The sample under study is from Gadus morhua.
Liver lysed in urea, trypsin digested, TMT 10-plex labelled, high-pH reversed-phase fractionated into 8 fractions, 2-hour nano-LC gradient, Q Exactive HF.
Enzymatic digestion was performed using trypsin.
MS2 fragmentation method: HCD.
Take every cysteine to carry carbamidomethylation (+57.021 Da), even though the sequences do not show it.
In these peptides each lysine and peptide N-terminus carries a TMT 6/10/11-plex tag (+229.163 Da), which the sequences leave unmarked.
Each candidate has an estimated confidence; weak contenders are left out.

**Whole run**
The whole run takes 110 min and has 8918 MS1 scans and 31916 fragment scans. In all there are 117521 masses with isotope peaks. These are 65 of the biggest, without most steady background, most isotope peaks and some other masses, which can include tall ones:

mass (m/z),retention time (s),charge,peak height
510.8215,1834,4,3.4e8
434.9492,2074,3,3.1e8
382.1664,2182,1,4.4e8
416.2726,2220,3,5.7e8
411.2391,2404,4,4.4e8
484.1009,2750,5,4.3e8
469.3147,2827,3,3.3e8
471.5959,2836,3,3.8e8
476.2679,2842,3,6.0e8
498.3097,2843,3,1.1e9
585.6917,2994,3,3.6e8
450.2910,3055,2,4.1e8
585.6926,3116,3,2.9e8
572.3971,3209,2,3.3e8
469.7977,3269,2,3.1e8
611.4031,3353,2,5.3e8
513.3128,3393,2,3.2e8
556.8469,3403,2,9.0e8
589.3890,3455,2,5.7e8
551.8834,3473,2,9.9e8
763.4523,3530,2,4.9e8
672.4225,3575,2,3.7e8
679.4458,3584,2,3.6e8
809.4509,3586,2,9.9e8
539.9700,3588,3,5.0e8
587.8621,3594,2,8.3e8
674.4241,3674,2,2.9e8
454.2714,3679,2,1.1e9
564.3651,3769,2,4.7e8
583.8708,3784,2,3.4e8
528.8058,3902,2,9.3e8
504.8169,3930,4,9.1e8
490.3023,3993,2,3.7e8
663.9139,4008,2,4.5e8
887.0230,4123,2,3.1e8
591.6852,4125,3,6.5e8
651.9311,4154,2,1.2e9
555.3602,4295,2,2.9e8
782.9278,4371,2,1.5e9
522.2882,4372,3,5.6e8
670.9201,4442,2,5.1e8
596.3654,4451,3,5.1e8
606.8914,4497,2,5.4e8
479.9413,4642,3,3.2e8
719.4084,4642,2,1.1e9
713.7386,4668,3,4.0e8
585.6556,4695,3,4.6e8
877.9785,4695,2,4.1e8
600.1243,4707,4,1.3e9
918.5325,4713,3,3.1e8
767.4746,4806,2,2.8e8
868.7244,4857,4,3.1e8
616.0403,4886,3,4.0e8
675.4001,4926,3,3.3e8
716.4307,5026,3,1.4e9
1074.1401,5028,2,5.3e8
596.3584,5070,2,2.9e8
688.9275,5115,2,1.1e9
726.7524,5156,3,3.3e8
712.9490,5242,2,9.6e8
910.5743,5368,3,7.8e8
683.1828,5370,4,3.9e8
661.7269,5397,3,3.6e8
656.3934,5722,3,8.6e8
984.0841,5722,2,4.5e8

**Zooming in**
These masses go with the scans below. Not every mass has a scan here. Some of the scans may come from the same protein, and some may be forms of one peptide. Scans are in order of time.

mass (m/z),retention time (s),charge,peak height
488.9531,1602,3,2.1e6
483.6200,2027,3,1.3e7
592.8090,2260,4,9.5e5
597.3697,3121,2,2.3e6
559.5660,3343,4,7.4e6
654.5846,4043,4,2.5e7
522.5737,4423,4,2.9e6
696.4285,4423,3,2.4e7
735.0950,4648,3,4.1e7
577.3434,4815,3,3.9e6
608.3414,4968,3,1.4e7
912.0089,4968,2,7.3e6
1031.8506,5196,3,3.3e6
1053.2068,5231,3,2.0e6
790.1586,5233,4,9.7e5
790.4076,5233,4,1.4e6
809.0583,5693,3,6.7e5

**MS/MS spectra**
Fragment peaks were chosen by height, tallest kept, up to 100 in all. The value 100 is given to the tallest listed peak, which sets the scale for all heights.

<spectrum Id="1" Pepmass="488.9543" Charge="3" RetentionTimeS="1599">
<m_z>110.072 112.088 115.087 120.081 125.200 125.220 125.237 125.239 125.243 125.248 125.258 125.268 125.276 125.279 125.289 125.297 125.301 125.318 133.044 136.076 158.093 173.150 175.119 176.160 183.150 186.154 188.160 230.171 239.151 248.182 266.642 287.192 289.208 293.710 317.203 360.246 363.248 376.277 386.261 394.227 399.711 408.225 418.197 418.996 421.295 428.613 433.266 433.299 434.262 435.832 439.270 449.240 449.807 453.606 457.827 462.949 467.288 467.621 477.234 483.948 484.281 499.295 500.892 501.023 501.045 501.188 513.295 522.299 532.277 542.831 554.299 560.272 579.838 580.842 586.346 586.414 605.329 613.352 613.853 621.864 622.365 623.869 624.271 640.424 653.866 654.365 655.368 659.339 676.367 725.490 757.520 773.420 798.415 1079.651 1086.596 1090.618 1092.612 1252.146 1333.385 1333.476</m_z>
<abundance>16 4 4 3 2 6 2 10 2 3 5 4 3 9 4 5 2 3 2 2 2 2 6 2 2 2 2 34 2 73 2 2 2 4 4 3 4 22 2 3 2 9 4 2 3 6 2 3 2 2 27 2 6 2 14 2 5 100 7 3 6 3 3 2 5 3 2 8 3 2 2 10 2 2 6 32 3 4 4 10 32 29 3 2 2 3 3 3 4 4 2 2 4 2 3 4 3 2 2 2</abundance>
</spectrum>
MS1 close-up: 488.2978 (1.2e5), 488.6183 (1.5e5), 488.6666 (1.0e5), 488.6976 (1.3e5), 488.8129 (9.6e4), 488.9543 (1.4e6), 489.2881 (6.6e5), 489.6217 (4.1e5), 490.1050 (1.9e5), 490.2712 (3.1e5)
Putative IDs:
- SCM(+15.99)VRPLK, 85%
Source protein: Aldehyde dehydrogenase (aldh3a2b, A0A8C5BA97)
Fragment ions:
imm R-NH3: 112.088
imm C(cam): 133.044
intact tag: 230.171
a1: 289.208
y3²⁺: 293.710
b1: 317.203
y4-NH3²⁺: 363.248
y1: 376.277
y5²⁺: 421.295
a2: 449.240
precursor-CH4SO³⁺: 467.621
b2: 477.234
b3-CH4SO: 560.272
y3: 586.414
b3: 624.271
b4-CH4SO: 659.339
y4-NH3: 725.490

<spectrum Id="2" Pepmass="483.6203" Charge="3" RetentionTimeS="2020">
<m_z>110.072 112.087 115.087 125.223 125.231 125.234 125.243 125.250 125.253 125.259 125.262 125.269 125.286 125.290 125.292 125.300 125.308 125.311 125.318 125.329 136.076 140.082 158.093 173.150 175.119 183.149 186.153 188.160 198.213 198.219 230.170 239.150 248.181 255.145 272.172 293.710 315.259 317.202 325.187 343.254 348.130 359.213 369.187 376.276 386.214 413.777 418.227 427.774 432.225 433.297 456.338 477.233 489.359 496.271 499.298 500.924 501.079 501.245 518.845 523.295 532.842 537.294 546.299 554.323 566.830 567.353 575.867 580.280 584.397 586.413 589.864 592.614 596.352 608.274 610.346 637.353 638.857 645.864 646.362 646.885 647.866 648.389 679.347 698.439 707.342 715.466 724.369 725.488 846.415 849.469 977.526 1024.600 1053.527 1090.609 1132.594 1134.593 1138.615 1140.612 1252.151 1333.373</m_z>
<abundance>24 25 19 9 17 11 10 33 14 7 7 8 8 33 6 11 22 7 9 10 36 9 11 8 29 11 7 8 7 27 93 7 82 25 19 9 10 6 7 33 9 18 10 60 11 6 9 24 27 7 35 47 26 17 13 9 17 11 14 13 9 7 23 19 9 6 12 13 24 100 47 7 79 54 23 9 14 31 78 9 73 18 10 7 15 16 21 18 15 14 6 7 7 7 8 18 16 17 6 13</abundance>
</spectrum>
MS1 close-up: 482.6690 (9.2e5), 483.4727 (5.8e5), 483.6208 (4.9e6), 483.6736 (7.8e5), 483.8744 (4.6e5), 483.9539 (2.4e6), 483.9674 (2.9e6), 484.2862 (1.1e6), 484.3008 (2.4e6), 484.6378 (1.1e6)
Against scan 1, the neutral mass is about 16.00 Da lighter. Shared peaks include scan 1's b1, b2, y1, y3 and y3²⁺. Moved by the same mass: that scan's b3 to 608.274.
Putative IDs:
- SCMVRPLK, 99%
Source protein: Aldehyde dehydrogenase (aldh3a2b, A0A8C5BA97)
Fragment ions:
imm R-NH3: 112.087
intact tag: 230.170
y3²⁺: 293.710
b1: 317.202
y1: 376.276
b5²⁺: 432.225
b2: 477.233
y2: 489.359
b7²⁺: 537.294
y7²⁺: 566.830
a3: 580.280
y3: 586.413
b3: 608.274
a4: 679.347
b4: 707.342
y4-NH3: 725.488
b5-NH3: 846.415
Likely also present: LLQNRPLNPR, charge 3, m/z 483.97; its peaks: y1 175.119, y2 272.172, y3 386.214, b2 456.338, y4 499.298, b3 584.397, y5 596.352, b4 698.439

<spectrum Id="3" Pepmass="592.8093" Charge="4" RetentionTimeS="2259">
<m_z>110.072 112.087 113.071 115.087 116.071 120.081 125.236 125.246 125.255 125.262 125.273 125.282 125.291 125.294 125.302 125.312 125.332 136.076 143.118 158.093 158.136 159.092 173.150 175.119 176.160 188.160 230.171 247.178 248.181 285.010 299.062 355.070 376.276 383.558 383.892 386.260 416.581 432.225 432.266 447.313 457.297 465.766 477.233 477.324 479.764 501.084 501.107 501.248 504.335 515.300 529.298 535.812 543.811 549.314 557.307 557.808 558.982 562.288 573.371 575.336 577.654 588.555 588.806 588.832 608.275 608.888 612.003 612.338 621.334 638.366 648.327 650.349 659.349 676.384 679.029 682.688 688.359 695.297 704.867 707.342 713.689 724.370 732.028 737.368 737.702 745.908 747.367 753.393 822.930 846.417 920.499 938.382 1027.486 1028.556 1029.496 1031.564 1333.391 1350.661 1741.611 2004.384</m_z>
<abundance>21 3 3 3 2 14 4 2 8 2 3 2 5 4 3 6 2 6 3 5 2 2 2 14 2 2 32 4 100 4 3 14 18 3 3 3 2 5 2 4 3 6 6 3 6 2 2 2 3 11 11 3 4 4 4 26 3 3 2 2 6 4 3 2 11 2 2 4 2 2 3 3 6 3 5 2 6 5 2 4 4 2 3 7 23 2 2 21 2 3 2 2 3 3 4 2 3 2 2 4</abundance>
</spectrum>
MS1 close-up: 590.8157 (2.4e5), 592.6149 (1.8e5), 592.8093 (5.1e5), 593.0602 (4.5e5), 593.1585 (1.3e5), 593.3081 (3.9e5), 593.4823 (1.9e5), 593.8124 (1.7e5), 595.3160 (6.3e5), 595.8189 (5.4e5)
Against scan 2, the neutral mass is about 919.37 Da heavier. Shared peaks include that scan's b2, b3, b4 and b5²⁺. Moved by the same mass, divided by the ion's charge: scan 2's y3²⁺ to 753.393 (y11²⁺ here).
Putative IDs:
- SCMVRPLKNEGMNSMR, 99%
Source protein: Aldehyde dehydrogenase (aldh3a2b, A0A8C5BA97)
Fragment ions:
imm R-NH3: 112.087
y1-NH3: 158.093
y1: 175.119
intact tag: 230.171
b5²⁺: 432.225
b2: 477.233
b11³⁺: 577.654
precursor-NH3⁴⁺: 588.555
precursor-NH3⁴⁺ iso1: 588.806
b3: 608.275
b12³⁺: 621.334
y9²⁺: 648.327
b13³⁺: 659.349
b14³⁺: 688.359
y6: 695.297
y10²⁺: 704.867
b4: 707.342
y11²⁺: 753.393
y12-NH3²⁺: 822.930
b5-NH3: 846.417
y8: 938.382

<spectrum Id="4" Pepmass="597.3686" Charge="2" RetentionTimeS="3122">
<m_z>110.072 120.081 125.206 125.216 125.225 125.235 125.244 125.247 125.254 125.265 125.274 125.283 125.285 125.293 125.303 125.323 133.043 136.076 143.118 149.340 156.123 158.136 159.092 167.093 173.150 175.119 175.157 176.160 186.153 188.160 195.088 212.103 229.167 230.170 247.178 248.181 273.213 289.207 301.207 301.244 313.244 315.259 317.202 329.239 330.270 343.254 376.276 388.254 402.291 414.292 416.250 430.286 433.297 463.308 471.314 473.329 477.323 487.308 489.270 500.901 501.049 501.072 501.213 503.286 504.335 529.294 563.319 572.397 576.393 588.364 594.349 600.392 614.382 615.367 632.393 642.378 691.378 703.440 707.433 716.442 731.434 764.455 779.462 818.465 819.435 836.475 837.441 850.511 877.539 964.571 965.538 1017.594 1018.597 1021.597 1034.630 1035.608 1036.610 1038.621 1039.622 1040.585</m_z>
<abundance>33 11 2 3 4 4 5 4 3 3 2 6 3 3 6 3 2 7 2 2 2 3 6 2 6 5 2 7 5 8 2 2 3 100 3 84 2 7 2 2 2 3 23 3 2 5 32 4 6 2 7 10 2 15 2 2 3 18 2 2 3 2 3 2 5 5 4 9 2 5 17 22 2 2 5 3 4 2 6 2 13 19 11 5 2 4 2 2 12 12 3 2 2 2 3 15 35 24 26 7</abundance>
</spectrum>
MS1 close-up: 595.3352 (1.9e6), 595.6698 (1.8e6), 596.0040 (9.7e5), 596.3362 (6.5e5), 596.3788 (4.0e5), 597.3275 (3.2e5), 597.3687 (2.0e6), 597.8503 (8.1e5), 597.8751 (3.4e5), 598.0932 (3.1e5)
Putative IDs:
- SLGLMSK, 99%
Source protein: Group XIIB secretory phospholipase A2-like protein (A0A8C5FWP5)
Fragment ions:
intact tag: 230.170
a1: 289.207
b1: 317.202
y1: 376.276
a2: 402.291
b2: 430.286
y2: 463.308
b3: 487.308
a4: 572.397
precursor-H2O²⁺: 588.364
y3: 594.349
b4: 600.392
a5: 703.440
y4: 707.433
b5: 731.434
y5: 764.455
b6: 818.465
y6: 877.539

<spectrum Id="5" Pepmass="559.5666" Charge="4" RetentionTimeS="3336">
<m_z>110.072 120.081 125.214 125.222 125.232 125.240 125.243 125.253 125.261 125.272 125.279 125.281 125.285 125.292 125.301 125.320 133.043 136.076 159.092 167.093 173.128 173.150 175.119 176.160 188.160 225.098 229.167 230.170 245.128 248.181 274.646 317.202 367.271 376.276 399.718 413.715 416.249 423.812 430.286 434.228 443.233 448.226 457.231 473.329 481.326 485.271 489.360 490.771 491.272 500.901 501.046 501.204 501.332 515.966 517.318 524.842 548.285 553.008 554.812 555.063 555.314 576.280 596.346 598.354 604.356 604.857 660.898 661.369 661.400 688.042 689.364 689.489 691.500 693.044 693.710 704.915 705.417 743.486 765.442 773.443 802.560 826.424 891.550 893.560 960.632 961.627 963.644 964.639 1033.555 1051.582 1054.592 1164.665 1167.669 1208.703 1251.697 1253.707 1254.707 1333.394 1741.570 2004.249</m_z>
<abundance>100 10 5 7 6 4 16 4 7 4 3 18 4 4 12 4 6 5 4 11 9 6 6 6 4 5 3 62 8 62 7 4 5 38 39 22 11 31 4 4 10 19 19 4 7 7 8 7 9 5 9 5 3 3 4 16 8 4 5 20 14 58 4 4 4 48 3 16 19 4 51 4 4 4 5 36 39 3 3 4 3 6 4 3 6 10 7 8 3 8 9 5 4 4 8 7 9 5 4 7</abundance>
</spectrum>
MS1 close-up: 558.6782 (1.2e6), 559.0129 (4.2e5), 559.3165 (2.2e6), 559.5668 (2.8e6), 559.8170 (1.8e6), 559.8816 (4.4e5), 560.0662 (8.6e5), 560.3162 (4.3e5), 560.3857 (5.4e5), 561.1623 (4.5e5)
Putative IDs:
- WCLHSICSDLKK at M+1, 99%
Source protein: Group XIIB secretory phospholipase A2-like protein (A0A8C5FWP5)
Fragment ions:
imm H: 110.072
imm C(cam): 133.043
imm W: 159.092
int HS: 225.098
intact tag: 230.170
y2²⁺: 367.271
y1: 376.276
b4²⁺: 413.715
b1: 416.249
y3²⁺: 423.812
b5-H2O²⁺: 448.226
b5²⁺: 457.231
y4²⁺: 481.326
y9³⁺: 515.966
y5²⁺: 524.842
a2: 548.285
precursor-H2O⁴⁺: 554.812
precursor-NH3⁴⁺: 555.063
precursor-NH3⁴⁺ iso1: 555.314
b2: 576.280
y6-NH3²⁺: 596.346
y6²⁺: 604.857
a3: 661.369
y7²⁺: 661.400
b3: 689.364
y8²⁺: 704.915
y8²⁺ iso1: 705.417
y9²⁺: 773.443
b4: 826.424
y6: 1208.703

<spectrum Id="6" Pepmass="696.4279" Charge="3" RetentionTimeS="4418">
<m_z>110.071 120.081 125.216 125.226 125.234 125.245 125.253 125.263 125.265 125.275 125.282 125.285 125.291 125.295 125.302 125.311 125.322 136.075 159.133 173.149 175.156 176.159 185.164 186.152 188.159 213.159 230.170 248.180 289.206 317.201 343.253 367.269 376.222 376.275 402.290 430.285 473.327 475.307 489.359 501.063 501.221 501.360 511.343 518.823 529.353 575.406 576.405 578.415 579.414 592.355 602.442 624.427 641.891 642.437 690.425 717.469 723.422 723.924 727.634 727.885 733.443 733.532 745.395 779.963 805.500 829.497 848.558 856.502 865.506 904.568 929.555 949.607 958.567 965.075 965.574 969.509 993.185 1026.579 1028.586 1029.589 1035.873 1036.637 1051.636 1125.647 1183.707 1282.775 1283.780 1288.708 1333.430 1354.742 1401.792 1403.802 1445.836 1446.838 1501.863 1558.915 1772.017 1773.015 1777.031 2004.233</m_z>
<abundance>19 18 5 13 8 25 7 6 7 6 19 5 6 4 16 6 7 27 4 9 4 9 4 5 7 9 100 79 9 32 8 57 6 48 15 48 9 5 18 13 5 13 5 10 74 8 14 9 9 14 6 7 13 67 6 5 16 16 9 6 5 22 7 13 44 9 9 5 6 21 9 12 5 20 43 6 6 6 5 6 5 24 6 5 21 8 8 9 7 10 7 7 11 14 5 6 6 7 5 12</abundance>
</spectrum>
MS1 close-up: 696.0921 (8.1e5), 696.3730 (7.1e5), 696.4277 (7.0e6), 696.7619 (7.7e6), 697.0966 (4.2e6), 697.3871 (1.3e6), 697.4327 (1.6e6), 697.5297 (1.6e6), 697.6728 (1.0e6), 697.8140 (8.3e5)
Putative IDs:
- SLVIYVFSTDKK, 99%
Source protein: Aldehyde dehydrogenase (aldh3a2b, A0A8C5BA97)
Fragment ions:
imm F: 120.081
imm Y: 136.075
int LV-CO: 185.164
int LV: 213.159
intact tag: 230.170
a1: 289.206
b1: 317.201
y2²⁺: 367.269
int VIY: 376.222
y1: 376.275
a2: 402.290
b2: 430.285
y4²⁺: 475.307
a3: 501.360
b3-H2O: 511.343
y5²⁺: 518.823
b3: 529.353
y6²⁺: 592.355
b4-H2O: 624.427
y7²⁺: 641.891
b4: 642.437
precursor-H2O³⁺: 690.425
y8²⁺: 723.422
y8²⁺ iso1: 723.924
y2: 733.532
y9²⁺: 779.963
b5: 805.500
y10²⁺: 829.497
y3: 848.558
b11²⁺: 856.502
b6: 904.568
y4: 949.607
y5: 1036.637
b7: 1051.636
y6: 1183.707
y7: 1282.775
y7 iso1: 1283.780
b10: 1354.742
y8: 1445.836
y8 iso1: 1446.838
y9: 1558.915

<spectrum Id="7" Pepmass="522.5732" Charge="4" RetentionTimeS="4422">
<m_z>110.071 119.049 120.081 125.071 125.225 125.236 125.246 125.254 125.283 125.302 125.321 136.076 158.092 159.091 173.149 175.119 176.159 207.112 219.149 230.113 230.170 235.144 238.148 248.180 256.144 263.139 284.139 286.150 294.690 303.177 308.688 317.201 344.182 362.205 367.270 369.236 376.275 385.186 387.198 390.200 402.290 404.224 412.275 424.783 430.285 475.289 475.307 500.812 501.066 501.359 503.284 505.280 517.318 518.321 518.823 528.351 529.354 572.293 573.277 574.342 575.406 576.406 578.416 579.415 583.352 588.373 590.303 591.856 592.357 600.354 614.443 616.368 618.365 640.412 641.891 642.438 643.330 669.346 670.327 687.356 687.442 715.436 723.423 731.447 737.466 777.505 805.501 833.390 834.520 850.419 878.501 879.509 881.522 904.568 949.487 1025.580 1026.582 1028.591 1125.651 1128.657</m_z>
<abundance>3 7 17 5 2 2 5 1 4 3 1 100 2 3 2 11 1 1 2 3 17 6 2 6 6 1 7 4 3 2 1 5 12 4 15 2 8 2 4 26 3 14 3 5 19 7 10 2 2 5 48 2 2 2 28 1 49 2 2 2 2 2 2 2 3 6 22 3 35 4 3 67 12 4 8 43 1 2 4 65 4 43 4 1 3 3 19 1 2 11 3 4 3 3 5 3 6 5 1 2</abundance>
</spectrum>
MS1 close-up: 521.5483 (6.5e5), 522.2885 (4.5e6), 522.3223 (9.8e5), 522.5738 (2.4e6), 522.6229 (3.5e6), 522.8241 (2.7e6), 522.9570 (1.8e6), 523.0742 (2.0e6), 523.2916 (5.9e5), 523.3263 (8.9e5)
The same neutral mass as scan 6, at another charge and at about the same time. The peaks in common include scan 6's b6, y1, y2²⁺, y4²⁺, y5²⁺, y6²⁺, y7²⁺ and y8²⁺.
Putative IDs:
- SLVIYVFSTDKK, 99%
Source protein: Aldehyde dehydrogenase (aldh3a2b, A0A8C5BA97)
Fragment ions:
imm F: 120.081
imm Y: 136.076
intact tag: 230.170
int YV-CO: 235.144
int YV: 263.139
b1: 317.201
y2²⁺: 367.270
y1: 376.275
a2: 402.290
b2-H2O: 412.275
y3²⁺: 424.783
b2: 430.285
int VIYV: 475.289
y4²⁺: 475.307
a3: 501.359
precursor-NH3⁴⁺: 518.321
y5²⁺: 518.823
b3: 529.354
int TDK: 574.342
y6-H2O²⁺: 583.352
y6²⁺: 592.357
a4: 614.443
y7²⁺: 641.891
b4: 642.438
y8²⁺: 723.423
a5: 777.505
b5: 805.501
b6: 904.568
Likely also present: CLIVYPWTQR, charge 3, m/z 522.29; its peaks: y1 175.119, y2 303.177, y3 404.224, b2 503.284, y4 590.303, b3 616.368, y5 687.356, b4 715.436, y6 850.419, b5 878.501, y7 949.487

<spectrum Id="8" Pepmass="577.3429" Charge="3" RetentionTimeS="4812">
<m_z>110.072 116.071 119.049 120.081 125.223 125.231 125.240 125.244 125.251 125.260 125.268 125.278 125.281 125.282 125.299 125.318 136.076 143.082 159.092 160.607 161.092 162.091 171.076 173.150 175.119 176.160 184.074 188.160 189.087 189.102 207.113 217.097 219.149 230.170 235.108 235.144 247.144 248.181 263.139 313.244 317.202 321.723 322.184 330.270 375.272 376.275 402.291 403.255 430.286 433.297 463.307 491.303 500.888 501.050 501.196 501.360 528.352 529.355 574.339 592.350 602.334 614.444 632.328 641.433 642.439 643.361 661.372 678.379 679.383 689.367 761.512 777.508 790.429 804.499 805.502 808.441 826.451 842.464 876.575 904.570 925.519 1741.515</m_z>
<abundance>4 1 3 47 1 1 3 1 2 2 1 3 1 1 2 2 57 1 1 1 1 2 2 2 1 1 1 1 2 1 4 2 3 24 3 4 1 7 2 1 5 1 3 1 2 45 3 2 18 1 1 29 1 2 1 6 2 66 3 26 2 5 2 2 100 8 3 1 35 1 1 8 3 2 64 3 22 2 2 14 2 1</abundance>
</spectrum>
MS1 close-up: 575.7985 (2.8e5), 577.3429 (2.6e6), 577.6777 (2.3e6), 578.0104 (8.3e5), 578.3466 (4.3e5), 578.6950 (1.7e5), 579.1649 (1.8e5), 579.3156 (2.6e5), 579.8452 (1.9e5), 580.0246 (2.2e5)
Relative to scan 6, the neutral mass is about 357.25 Da lighter. Recurring here: scan 6's b1, b2, b3, b4, b5, b6 and y1. Shifted by that mass: that scan's y3 to 491.303 (y2 here), y4 to 592.350 (y3 here), y5 to 679.383 (y4 here), y6 to 826.451 (y5 here), y7 to 925.519 (y6 here).
Putative IDs:
- SLVIYVFSTDK, 99%
Source protein: Aldehyde dehydrogenase (aldh3a2b, A0A8C5BA97)
Fragment ions:
imm F: 120.081
imm Y: 136.076
int ST-CO: 161.092
int ST-H2O: 171.076
int ST: 189.087
int FS-CO: 207.113
int FS-H2O: 217.097
int VF-CO: 219.149
intact tag: 230.170
int FS: 235.108
int YV-CO: 235.144
int VF: 247.144
int YV: 263.139
b1: 317.202
y1: 376.275
a2: 402.291
b2: 430.286
y2: 491.303
a3: 501.360
b3: 529.355
y3-H2O: 574.339
y3: 592.350
a4: 614.444
b4: 642.439
y4-H2O: 661.372
y4: 679.383
a5: 777.508
b5: 805.502
y5-H2O: 808.441
y5: 826.451
a6: 876.575
b6: 904.570
y6: 925.519

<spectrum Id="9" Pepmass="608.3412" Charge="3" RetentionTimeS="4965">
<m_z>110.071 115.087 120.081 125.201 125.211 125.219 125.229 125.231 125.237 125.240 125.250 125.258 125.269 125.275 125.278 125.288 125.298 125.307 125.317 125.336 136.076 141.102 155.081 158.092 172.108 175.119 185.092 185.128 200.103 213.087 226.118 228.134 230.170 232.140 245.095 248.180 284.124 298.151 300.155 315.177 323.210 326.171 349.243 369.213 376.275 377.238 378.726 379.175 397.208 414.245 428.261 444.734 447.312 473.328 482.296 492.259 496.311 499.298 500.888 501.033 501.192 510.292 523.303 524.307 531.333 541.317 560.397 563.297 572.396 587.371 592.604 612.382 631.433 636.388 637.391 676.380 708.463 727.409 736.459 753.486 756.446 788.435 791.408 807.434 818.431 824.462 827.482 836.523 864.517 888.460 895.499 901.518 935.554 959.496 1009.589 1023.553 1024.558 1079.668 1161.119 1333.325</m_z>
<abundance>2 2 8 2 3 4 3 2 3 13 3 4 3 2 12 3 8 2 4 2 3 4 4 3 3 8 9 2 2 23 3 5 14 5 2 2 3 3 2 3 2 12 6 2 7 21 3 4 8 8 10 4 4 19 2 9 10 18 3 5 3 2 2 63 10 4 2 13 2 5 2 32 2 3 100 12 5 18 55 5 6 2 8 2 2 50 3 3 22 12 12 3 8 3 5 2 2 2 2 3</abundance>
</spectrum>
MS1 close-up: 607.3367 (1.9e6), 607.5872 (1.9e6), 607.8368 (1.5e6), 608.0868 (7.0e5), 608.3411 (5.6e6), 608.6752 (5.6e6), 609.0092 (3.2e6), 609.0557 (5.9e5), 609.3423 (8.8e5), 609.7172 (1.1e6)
Putative IDs:
- FFLVQAPDLALM(+15.99)GR, 99%
Source protein: Aldehyde dehydrogenase (aldh3a2b, A0A8C5BA97)
Fragment ions:
imm F: 120.081
y1-NH3: 158.092
int QA-CO: 172.108
y1: 175.119
int PD-CO: 185.092
int LA: 185.128
int QA: 200.103
int PD: 213.087
int VQ: 228.134
intact tag: 230.170
y2: 232.140
int APD: 284.124
int DLA: 300.155
y3-CH4SO: 315.177
int PDL: 326.171
a1: 349.243
b1: 377.238
y3: 379.175
int APDL: 397.208
y4-CH4SO: 428.261
y8²⁺: 444.734
y4: 492.259
a2: 496.311
y5-CH4SO: 499.298
int PDLAL: 510.292
b2: 524.307
y5: 563.297
y6-CH4SO: 612.382
b3: 637.391
y6: 676.380
a4: 708.463
y7-CH4SO: 727.409
b4: 736.459
y7: 791.408
y8-CH4SO: 824.462
a5: 836.523
b5: 864.517
y8: 888.460
y9-CH4SO: 895.499
b6: 935.554
y9: 959.496
y10-CH4SO: 1023.553
y10-CH4SO iso1: 1024.558

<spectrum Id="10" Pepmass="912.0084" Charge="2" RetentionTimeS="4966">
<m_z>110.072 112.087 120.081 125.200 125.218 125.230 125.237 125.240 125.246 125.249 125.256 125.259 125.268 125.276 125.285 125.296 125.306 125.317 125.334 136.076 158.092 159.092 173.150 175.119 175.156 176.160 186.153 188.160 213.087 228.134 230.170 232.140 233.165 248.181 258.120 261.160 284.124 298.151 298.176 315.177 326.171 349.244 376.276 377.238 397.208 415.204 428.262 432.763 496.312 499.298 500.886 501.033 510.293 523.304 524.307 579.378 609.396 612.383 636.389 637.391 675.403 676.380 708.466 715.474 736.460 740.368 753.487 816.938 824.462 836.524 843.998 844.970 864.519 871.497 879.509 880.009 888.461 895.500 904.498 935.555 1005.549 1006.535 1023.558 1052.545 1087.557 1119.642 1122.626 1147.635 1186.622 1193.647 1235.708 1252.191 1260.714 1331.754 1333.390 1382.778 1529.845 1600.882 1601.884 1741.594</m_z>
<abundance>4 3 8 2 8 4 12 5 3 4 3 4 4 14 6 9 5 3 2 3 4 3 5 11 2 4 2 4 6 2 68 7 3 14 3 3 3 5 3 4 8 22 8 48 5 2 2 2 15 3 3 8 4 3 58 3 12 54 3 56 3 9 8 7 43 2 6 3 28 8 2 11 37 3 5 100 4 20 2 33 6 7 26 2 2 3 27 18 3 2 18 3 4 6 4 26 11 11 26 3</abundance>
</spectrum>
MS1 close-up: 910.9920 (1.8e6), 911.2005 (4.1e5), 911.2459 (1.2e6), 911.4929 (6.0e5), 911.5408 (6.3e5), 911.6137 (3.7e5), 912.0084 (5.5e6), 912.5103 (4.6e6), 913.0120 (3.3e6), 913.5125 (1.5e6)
Same neutral mass as scan 9, in a different charge state and at about the same time. The peaks in common include that scan's b3, b4, b5, b6, y1, y2, y6 and y8.
Putative IDs:
- FFLVQAPDLALM(+15.99)GR, 99%
Source protein: Aldehyde dehydrogenase (aldh3a2b, A0A8C5BA97)
Fragment ions:
imm R-NH3: 112.087
imm F: 120.081
y1-NH3: 158.092
y1: 175.119
intact tag: 230.170
y2: 232.140
int APD: 284.124
y3-CH4SO: 315.177
int PDL: 326.171
a1: 349.244
b1: 377.238
int APDL: 397.208
y4-CH4SO: 428.262
a2: 496.312
y5-CH4SO: 499.298
int PDLAL: 510.293
b2: 524.307
a3: 609.396
y6-CH4SO: 612.383
b3: 637.391
y6: 676.380
a4: 708.466
b4: 736.460
y8-CH4SO: 824.462
a5: 836.524
b5: 864.519
precursor-CH4SO²⁺: 880.009
y8: 888.461
y9-CH4SO: 895.500
b6: 935.555
y10-CH4SO: 1023.558
y10: 1087.557
a8: 1119.642
y11-CH4SO: 1122.626
b8: 1147.635
y11: 1186.622
y12-CH4SO: 1235.708
b9: 1260.714
b10: 1331.754
y13-CH4SO: 1382.778

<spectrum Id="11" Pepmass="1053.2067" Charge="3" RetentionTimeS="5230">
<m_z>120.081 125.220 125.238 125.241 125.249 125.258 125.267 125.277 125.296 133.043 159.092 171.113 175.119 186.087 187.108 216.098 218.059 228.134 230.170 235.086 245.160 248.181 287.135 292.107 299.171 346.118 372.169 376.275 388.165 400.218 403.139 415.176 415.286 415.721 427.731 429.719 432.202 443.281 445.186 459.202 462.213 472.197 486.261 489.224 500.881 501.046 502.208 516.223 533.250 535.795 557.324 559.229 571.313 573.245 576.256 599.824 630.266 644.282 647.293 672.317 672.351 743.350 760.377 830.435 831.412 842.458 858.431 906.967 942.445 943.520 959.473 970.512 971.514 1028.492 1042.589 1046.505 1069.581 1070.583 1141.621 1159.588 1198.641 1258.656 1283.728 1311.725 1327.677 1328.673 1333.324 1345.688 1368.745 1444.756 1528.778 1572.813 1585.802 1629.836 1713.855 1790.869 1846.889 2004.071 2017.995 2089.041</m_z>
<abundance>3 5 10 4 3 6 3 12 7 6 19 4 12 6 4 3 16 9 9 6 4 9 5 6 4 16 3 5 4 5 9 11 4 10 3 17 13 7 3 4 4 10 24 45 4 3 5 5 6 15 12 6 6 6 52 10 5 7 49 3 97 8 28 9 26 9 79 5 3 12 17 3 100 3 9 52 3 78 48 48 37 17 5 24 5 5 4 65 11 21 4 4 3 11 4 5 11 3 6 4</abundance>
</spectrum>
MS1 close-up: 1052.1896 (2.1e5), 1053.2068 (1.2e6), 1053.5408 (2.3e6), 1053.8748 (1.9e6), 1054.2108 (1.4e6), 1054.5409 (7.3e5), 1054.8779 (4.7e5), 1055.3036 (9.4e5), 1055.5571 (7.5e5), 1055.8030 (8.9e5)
Putative IDs:
- GGVNDWLVAGLGCGQVSVLSQALASGPCR, 99%
Source protein: NIF3-like protein 1 (nif3l1, A0A8C5F967)
Fragment ions:
imm C(cam): 133.043
imm W: 159.092
int VA: 171.113
y1: 175.119
int GQ: 186.087
int VS: 187.108
int SQ: 216.098
int GC: 218.059
int QV: 228.134
intact tag: 230.170
int SQA: 287.135
int AGLG: 299.171
int CGQ: 346.118
int GLGC: 388.165
int LSQA: 400.218
int GCGQ: 403.139
y3-NH3: 415.176
a3: 415.286
y3: 432.202
b3: 443.281
int CGQV: 445.186
y4-NH3: 472.197
y4: 489.224
b4: 557.324
y5-NH3: 559.229
y5: 576.256
y6-NH3: 630.266
y6: 647.293
b5: 672.351
y7-NH3: 743.350
y7: 760.377
a6: 830.435
y8: 831.412
b6: 858.431
y9-NH3: 942.445
a7: 943.520
y9: 959.473
b7: 971.514
y10-H2O: 1028.492
a8: 1042.589
y10: 1046.505
b8: 1070.583
b9: 1141.621
y11: 1159.588
b10: 1198.641
y12: 1258.656
a11: 1283.728
b11: 1311.725
y13-H2O: 1327.677
y13-NH3: 1328.673
y13: 1345.688
b12: 1368.745
y14: 1444.756
b13: 1528.778
y15: 1572.813
b14: 1585.802
y16: 1629.836
b15: 1713.855
y18: 1846.889

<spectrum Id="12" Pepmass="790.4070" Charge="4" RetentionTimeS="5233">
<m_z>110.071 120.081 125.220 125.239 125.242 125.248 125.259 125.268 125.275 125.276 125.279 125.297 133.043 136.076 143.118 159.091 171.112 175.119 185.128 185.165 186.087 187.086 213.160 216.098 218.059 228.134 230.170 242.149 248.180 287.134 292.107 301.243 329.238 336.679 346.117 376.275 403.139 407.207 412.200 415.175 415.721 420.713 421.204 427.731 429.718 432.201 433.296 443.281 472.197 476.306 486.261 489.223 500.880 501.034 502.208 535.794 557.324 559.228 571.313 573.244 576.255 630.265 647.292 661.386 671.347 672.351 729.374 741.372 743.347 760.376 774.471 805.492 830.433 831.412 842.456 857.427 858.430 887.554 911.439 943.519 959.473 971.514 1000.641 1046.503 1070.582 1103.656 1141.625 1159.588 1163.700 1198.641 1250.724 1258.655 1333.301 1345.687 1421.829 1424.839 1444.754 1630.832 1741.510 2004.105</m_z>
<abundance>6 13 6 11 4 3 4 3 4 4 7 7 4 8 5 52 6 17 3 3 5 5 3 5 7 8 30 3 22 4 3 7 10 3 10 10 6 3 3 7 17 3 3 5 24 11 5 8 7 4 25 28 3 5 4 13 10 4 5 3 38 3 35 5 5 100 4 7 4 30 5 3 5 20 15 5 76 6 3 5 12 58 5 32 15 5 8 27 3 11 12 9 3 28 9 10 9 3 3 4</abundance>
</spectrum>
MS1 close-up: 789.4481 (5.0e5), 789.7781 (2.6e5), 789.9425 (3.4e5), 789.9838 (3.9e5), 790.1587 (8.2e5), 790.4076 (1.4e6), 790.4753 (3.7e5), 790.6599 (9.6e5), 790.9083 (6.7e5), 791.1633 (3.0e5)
Putative IDs:
- GGVNDWLVAGLGCGQVSVLSQALASGPCR at M+1, 98%
Source protein: NIF3-like protein 1 (nif3l1, A0A8C5F967)
Fragment ions:
imm C(cam): 133.043
int VA-CO: 143.118
imm W: 159.091
int VA: 171.112
y1: 175.119
int AL: 185.128
int LV-CO: 185.165
int GQ: 186.087
int LV: 213.160
int SQ: 216.098
int GC: 218.059
int QV: 228.134
intact tag: 230.170
int AGL: 242.149
int SQA: 287.134
int CGQ: 346.117
int GCGQ: 403.139
y8-H2O²⁺: 407.207
y3-NH3: 415.175
y3: 432.201
b3: 443.281
y4-NH3: 472.197
y4: 489.223
b4: 557.324
y5-NH3: 559.228
y5: 576.255
y6-NH3: 630.265
y6: 647.292
b5: 672.351
y7-NH3: 743.347
y7: 760.376
a6: 830.433
y8: 831.412
b6: 858.430
a7: 943.519
y9: 959.473
b7: 971.514
y10: 1046.503
b8: 1070.582
b9: 1141.625
y11: 1159.588
b10: 1198.641
y12: 1258.655
y13: 1345.687
y14: 1444.754

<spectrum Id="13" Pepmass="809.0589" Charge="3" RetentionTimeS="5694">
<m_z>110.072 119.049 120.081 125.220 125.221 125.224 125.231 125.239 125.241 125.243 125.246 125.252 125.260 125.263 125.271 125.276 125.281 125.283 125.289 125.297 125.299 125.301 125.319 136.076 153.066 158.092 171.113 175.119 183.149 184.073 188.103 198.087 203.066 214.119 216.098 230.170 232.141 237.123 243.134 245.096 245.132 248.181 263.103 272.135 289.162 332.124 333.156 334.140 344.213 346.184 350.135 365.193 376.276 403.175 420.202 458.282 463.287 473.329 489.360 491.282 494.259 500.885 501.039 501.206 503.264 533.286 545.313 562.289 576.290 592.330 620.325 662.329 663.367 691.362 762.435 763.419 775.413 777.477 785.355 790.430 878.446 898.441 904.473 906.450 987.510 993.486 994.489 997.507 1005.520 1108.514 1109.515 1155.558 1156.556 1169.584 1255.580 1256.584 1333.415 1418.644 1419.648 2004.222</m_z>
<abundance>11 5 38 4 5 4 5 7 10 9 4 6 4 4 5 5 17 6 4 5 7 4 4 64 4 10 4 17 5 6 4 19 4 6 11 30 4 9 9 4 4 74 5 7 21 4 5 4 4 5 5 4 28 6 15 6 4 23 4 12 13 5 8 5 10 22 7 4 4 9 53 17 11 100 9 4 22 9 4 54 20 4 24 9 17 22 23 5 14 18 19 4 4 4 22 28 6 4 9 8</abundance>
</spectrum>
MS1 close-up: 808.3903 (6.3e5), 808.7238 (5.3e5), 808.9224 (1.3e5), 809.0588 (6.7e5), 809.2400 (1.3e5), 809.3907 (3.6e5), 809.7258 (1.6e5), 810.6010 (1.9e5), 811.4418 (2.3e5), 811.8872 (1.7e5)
Putative IDs:
- GGFEAVNTYFDSMLELMGGR at M+2, 99%
Source protein: Group XIIB secretory phospholipase A2-like protein (A0A8C5FWP5)
Fragment ions:
imm F: 120.081
imm Y: 136.076
y1-NH3: 158.092
int AV: 171.113
y1: 175.119
int NT-CO: 188.103
int NT-H2O: 198.087
int DS: 203.066
int VN: 214.119
int NT: 216.098
intact tag: 230.170
y2: 232.141
int LE: 243.134
int ML: 245.132
int FD: 263.103
y3-NH3: 272.135
y3: 289.162
int FDS-H2O: 332.124
int GFE: 334.140
b2: 344.213
int FDS: 350.135
y4-NH3: 403.175
y4: 420.202
a3: 463.287
b3: 491.282
y5: 533.286
a4: 592.330
b4: 620.325
y6: 662.329
a5: 663.367
b5: 691.362
a6: 762.435
y7: 775.413
b6: 790.430
b7: 904.473
y8: 906.450
b8-H2O: 987.510
y9: 993.486
y9 iso1: 994.489
b8: 1005.520
y10: 1108.514
y10 iso1: 1109.515
y11: 1255.580
y11 iso1: 1256.584
y12: 1418.644
y12 iso1: 1419.648

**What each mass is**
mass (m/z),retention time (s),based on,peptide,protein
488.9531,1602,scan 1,SCM(+15.99)VRPLK,aldh3a2b
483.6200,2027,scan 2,SCMVRPLK,aldh3a2b
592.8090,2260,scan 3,SCMVRPLKNEGMNSMR,aldh3a2b
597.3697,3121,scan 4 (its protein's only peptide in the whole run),SLGLMSK,Group XIIB secretory phospholipase A2-like protein (A0A8C5FWP5) (rests on one peptide)
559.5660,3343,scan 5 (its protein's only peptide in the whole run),WCLHSICSDLKK at M+1,Group XIIB secretory phospholipase A2-like protein (A0A8C5FWP5) (rests on one peptide)
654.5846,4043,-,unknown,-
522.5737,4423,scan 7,SLVIYVFSTDKK,aldh3a2b
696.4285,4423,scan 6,SLVIYVFSTDKK,aldh3a2b
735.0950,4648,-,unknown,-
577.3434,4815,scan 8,SLVIYVFSTDK,aldh3a2b
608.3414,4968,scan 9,FFLVQAPDLALM(+15.99)GR,aldh3a2b
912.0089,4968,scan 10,FFLVQAPDLALM(+15.99)GR,aldh3a2b
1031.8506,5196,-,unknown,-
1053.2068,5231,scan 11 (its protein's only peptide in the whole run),GGVNDWLVAGLGCGQVSVLSQALASGPCR,nif3l1 (rests on one peptide)
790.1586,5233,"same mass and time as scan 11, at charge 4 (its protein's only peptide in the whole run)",GGVNDWLVAGLGCGQVSVLSQALASGPCR,nif3l1 (rests on one peptide)
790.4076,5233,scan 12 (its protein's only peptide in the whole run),GGVNDWLVAGLGCGQVSVLSQALASGPCR at M+1,nif3l1 (rests on one peptide)
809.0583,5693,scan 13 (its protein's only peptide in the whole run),GGFEAVNTYFDSMLELMGGR at M+2,Group XIIB secretory phospholipase A2-like protein (A0A8C5FWP5) (rests on one peptide)

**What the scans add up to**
- Scans 1, 2, 3, 6, 7, 8, 9 and 10: 5 peptides of Aldehyde dehydrogenase (aldh3a2b, A0A8C5BA97). These scans cover residues 422-433, 488-503 and 517-530 of its 555 residues.
- Scans 4, 5 and 13: 3 peptides of Group XIIB secretory phospholipase A2-like protein (A0A8C5FWP5). These scans cover residues 52-71 and 145-163 of its 204 residues.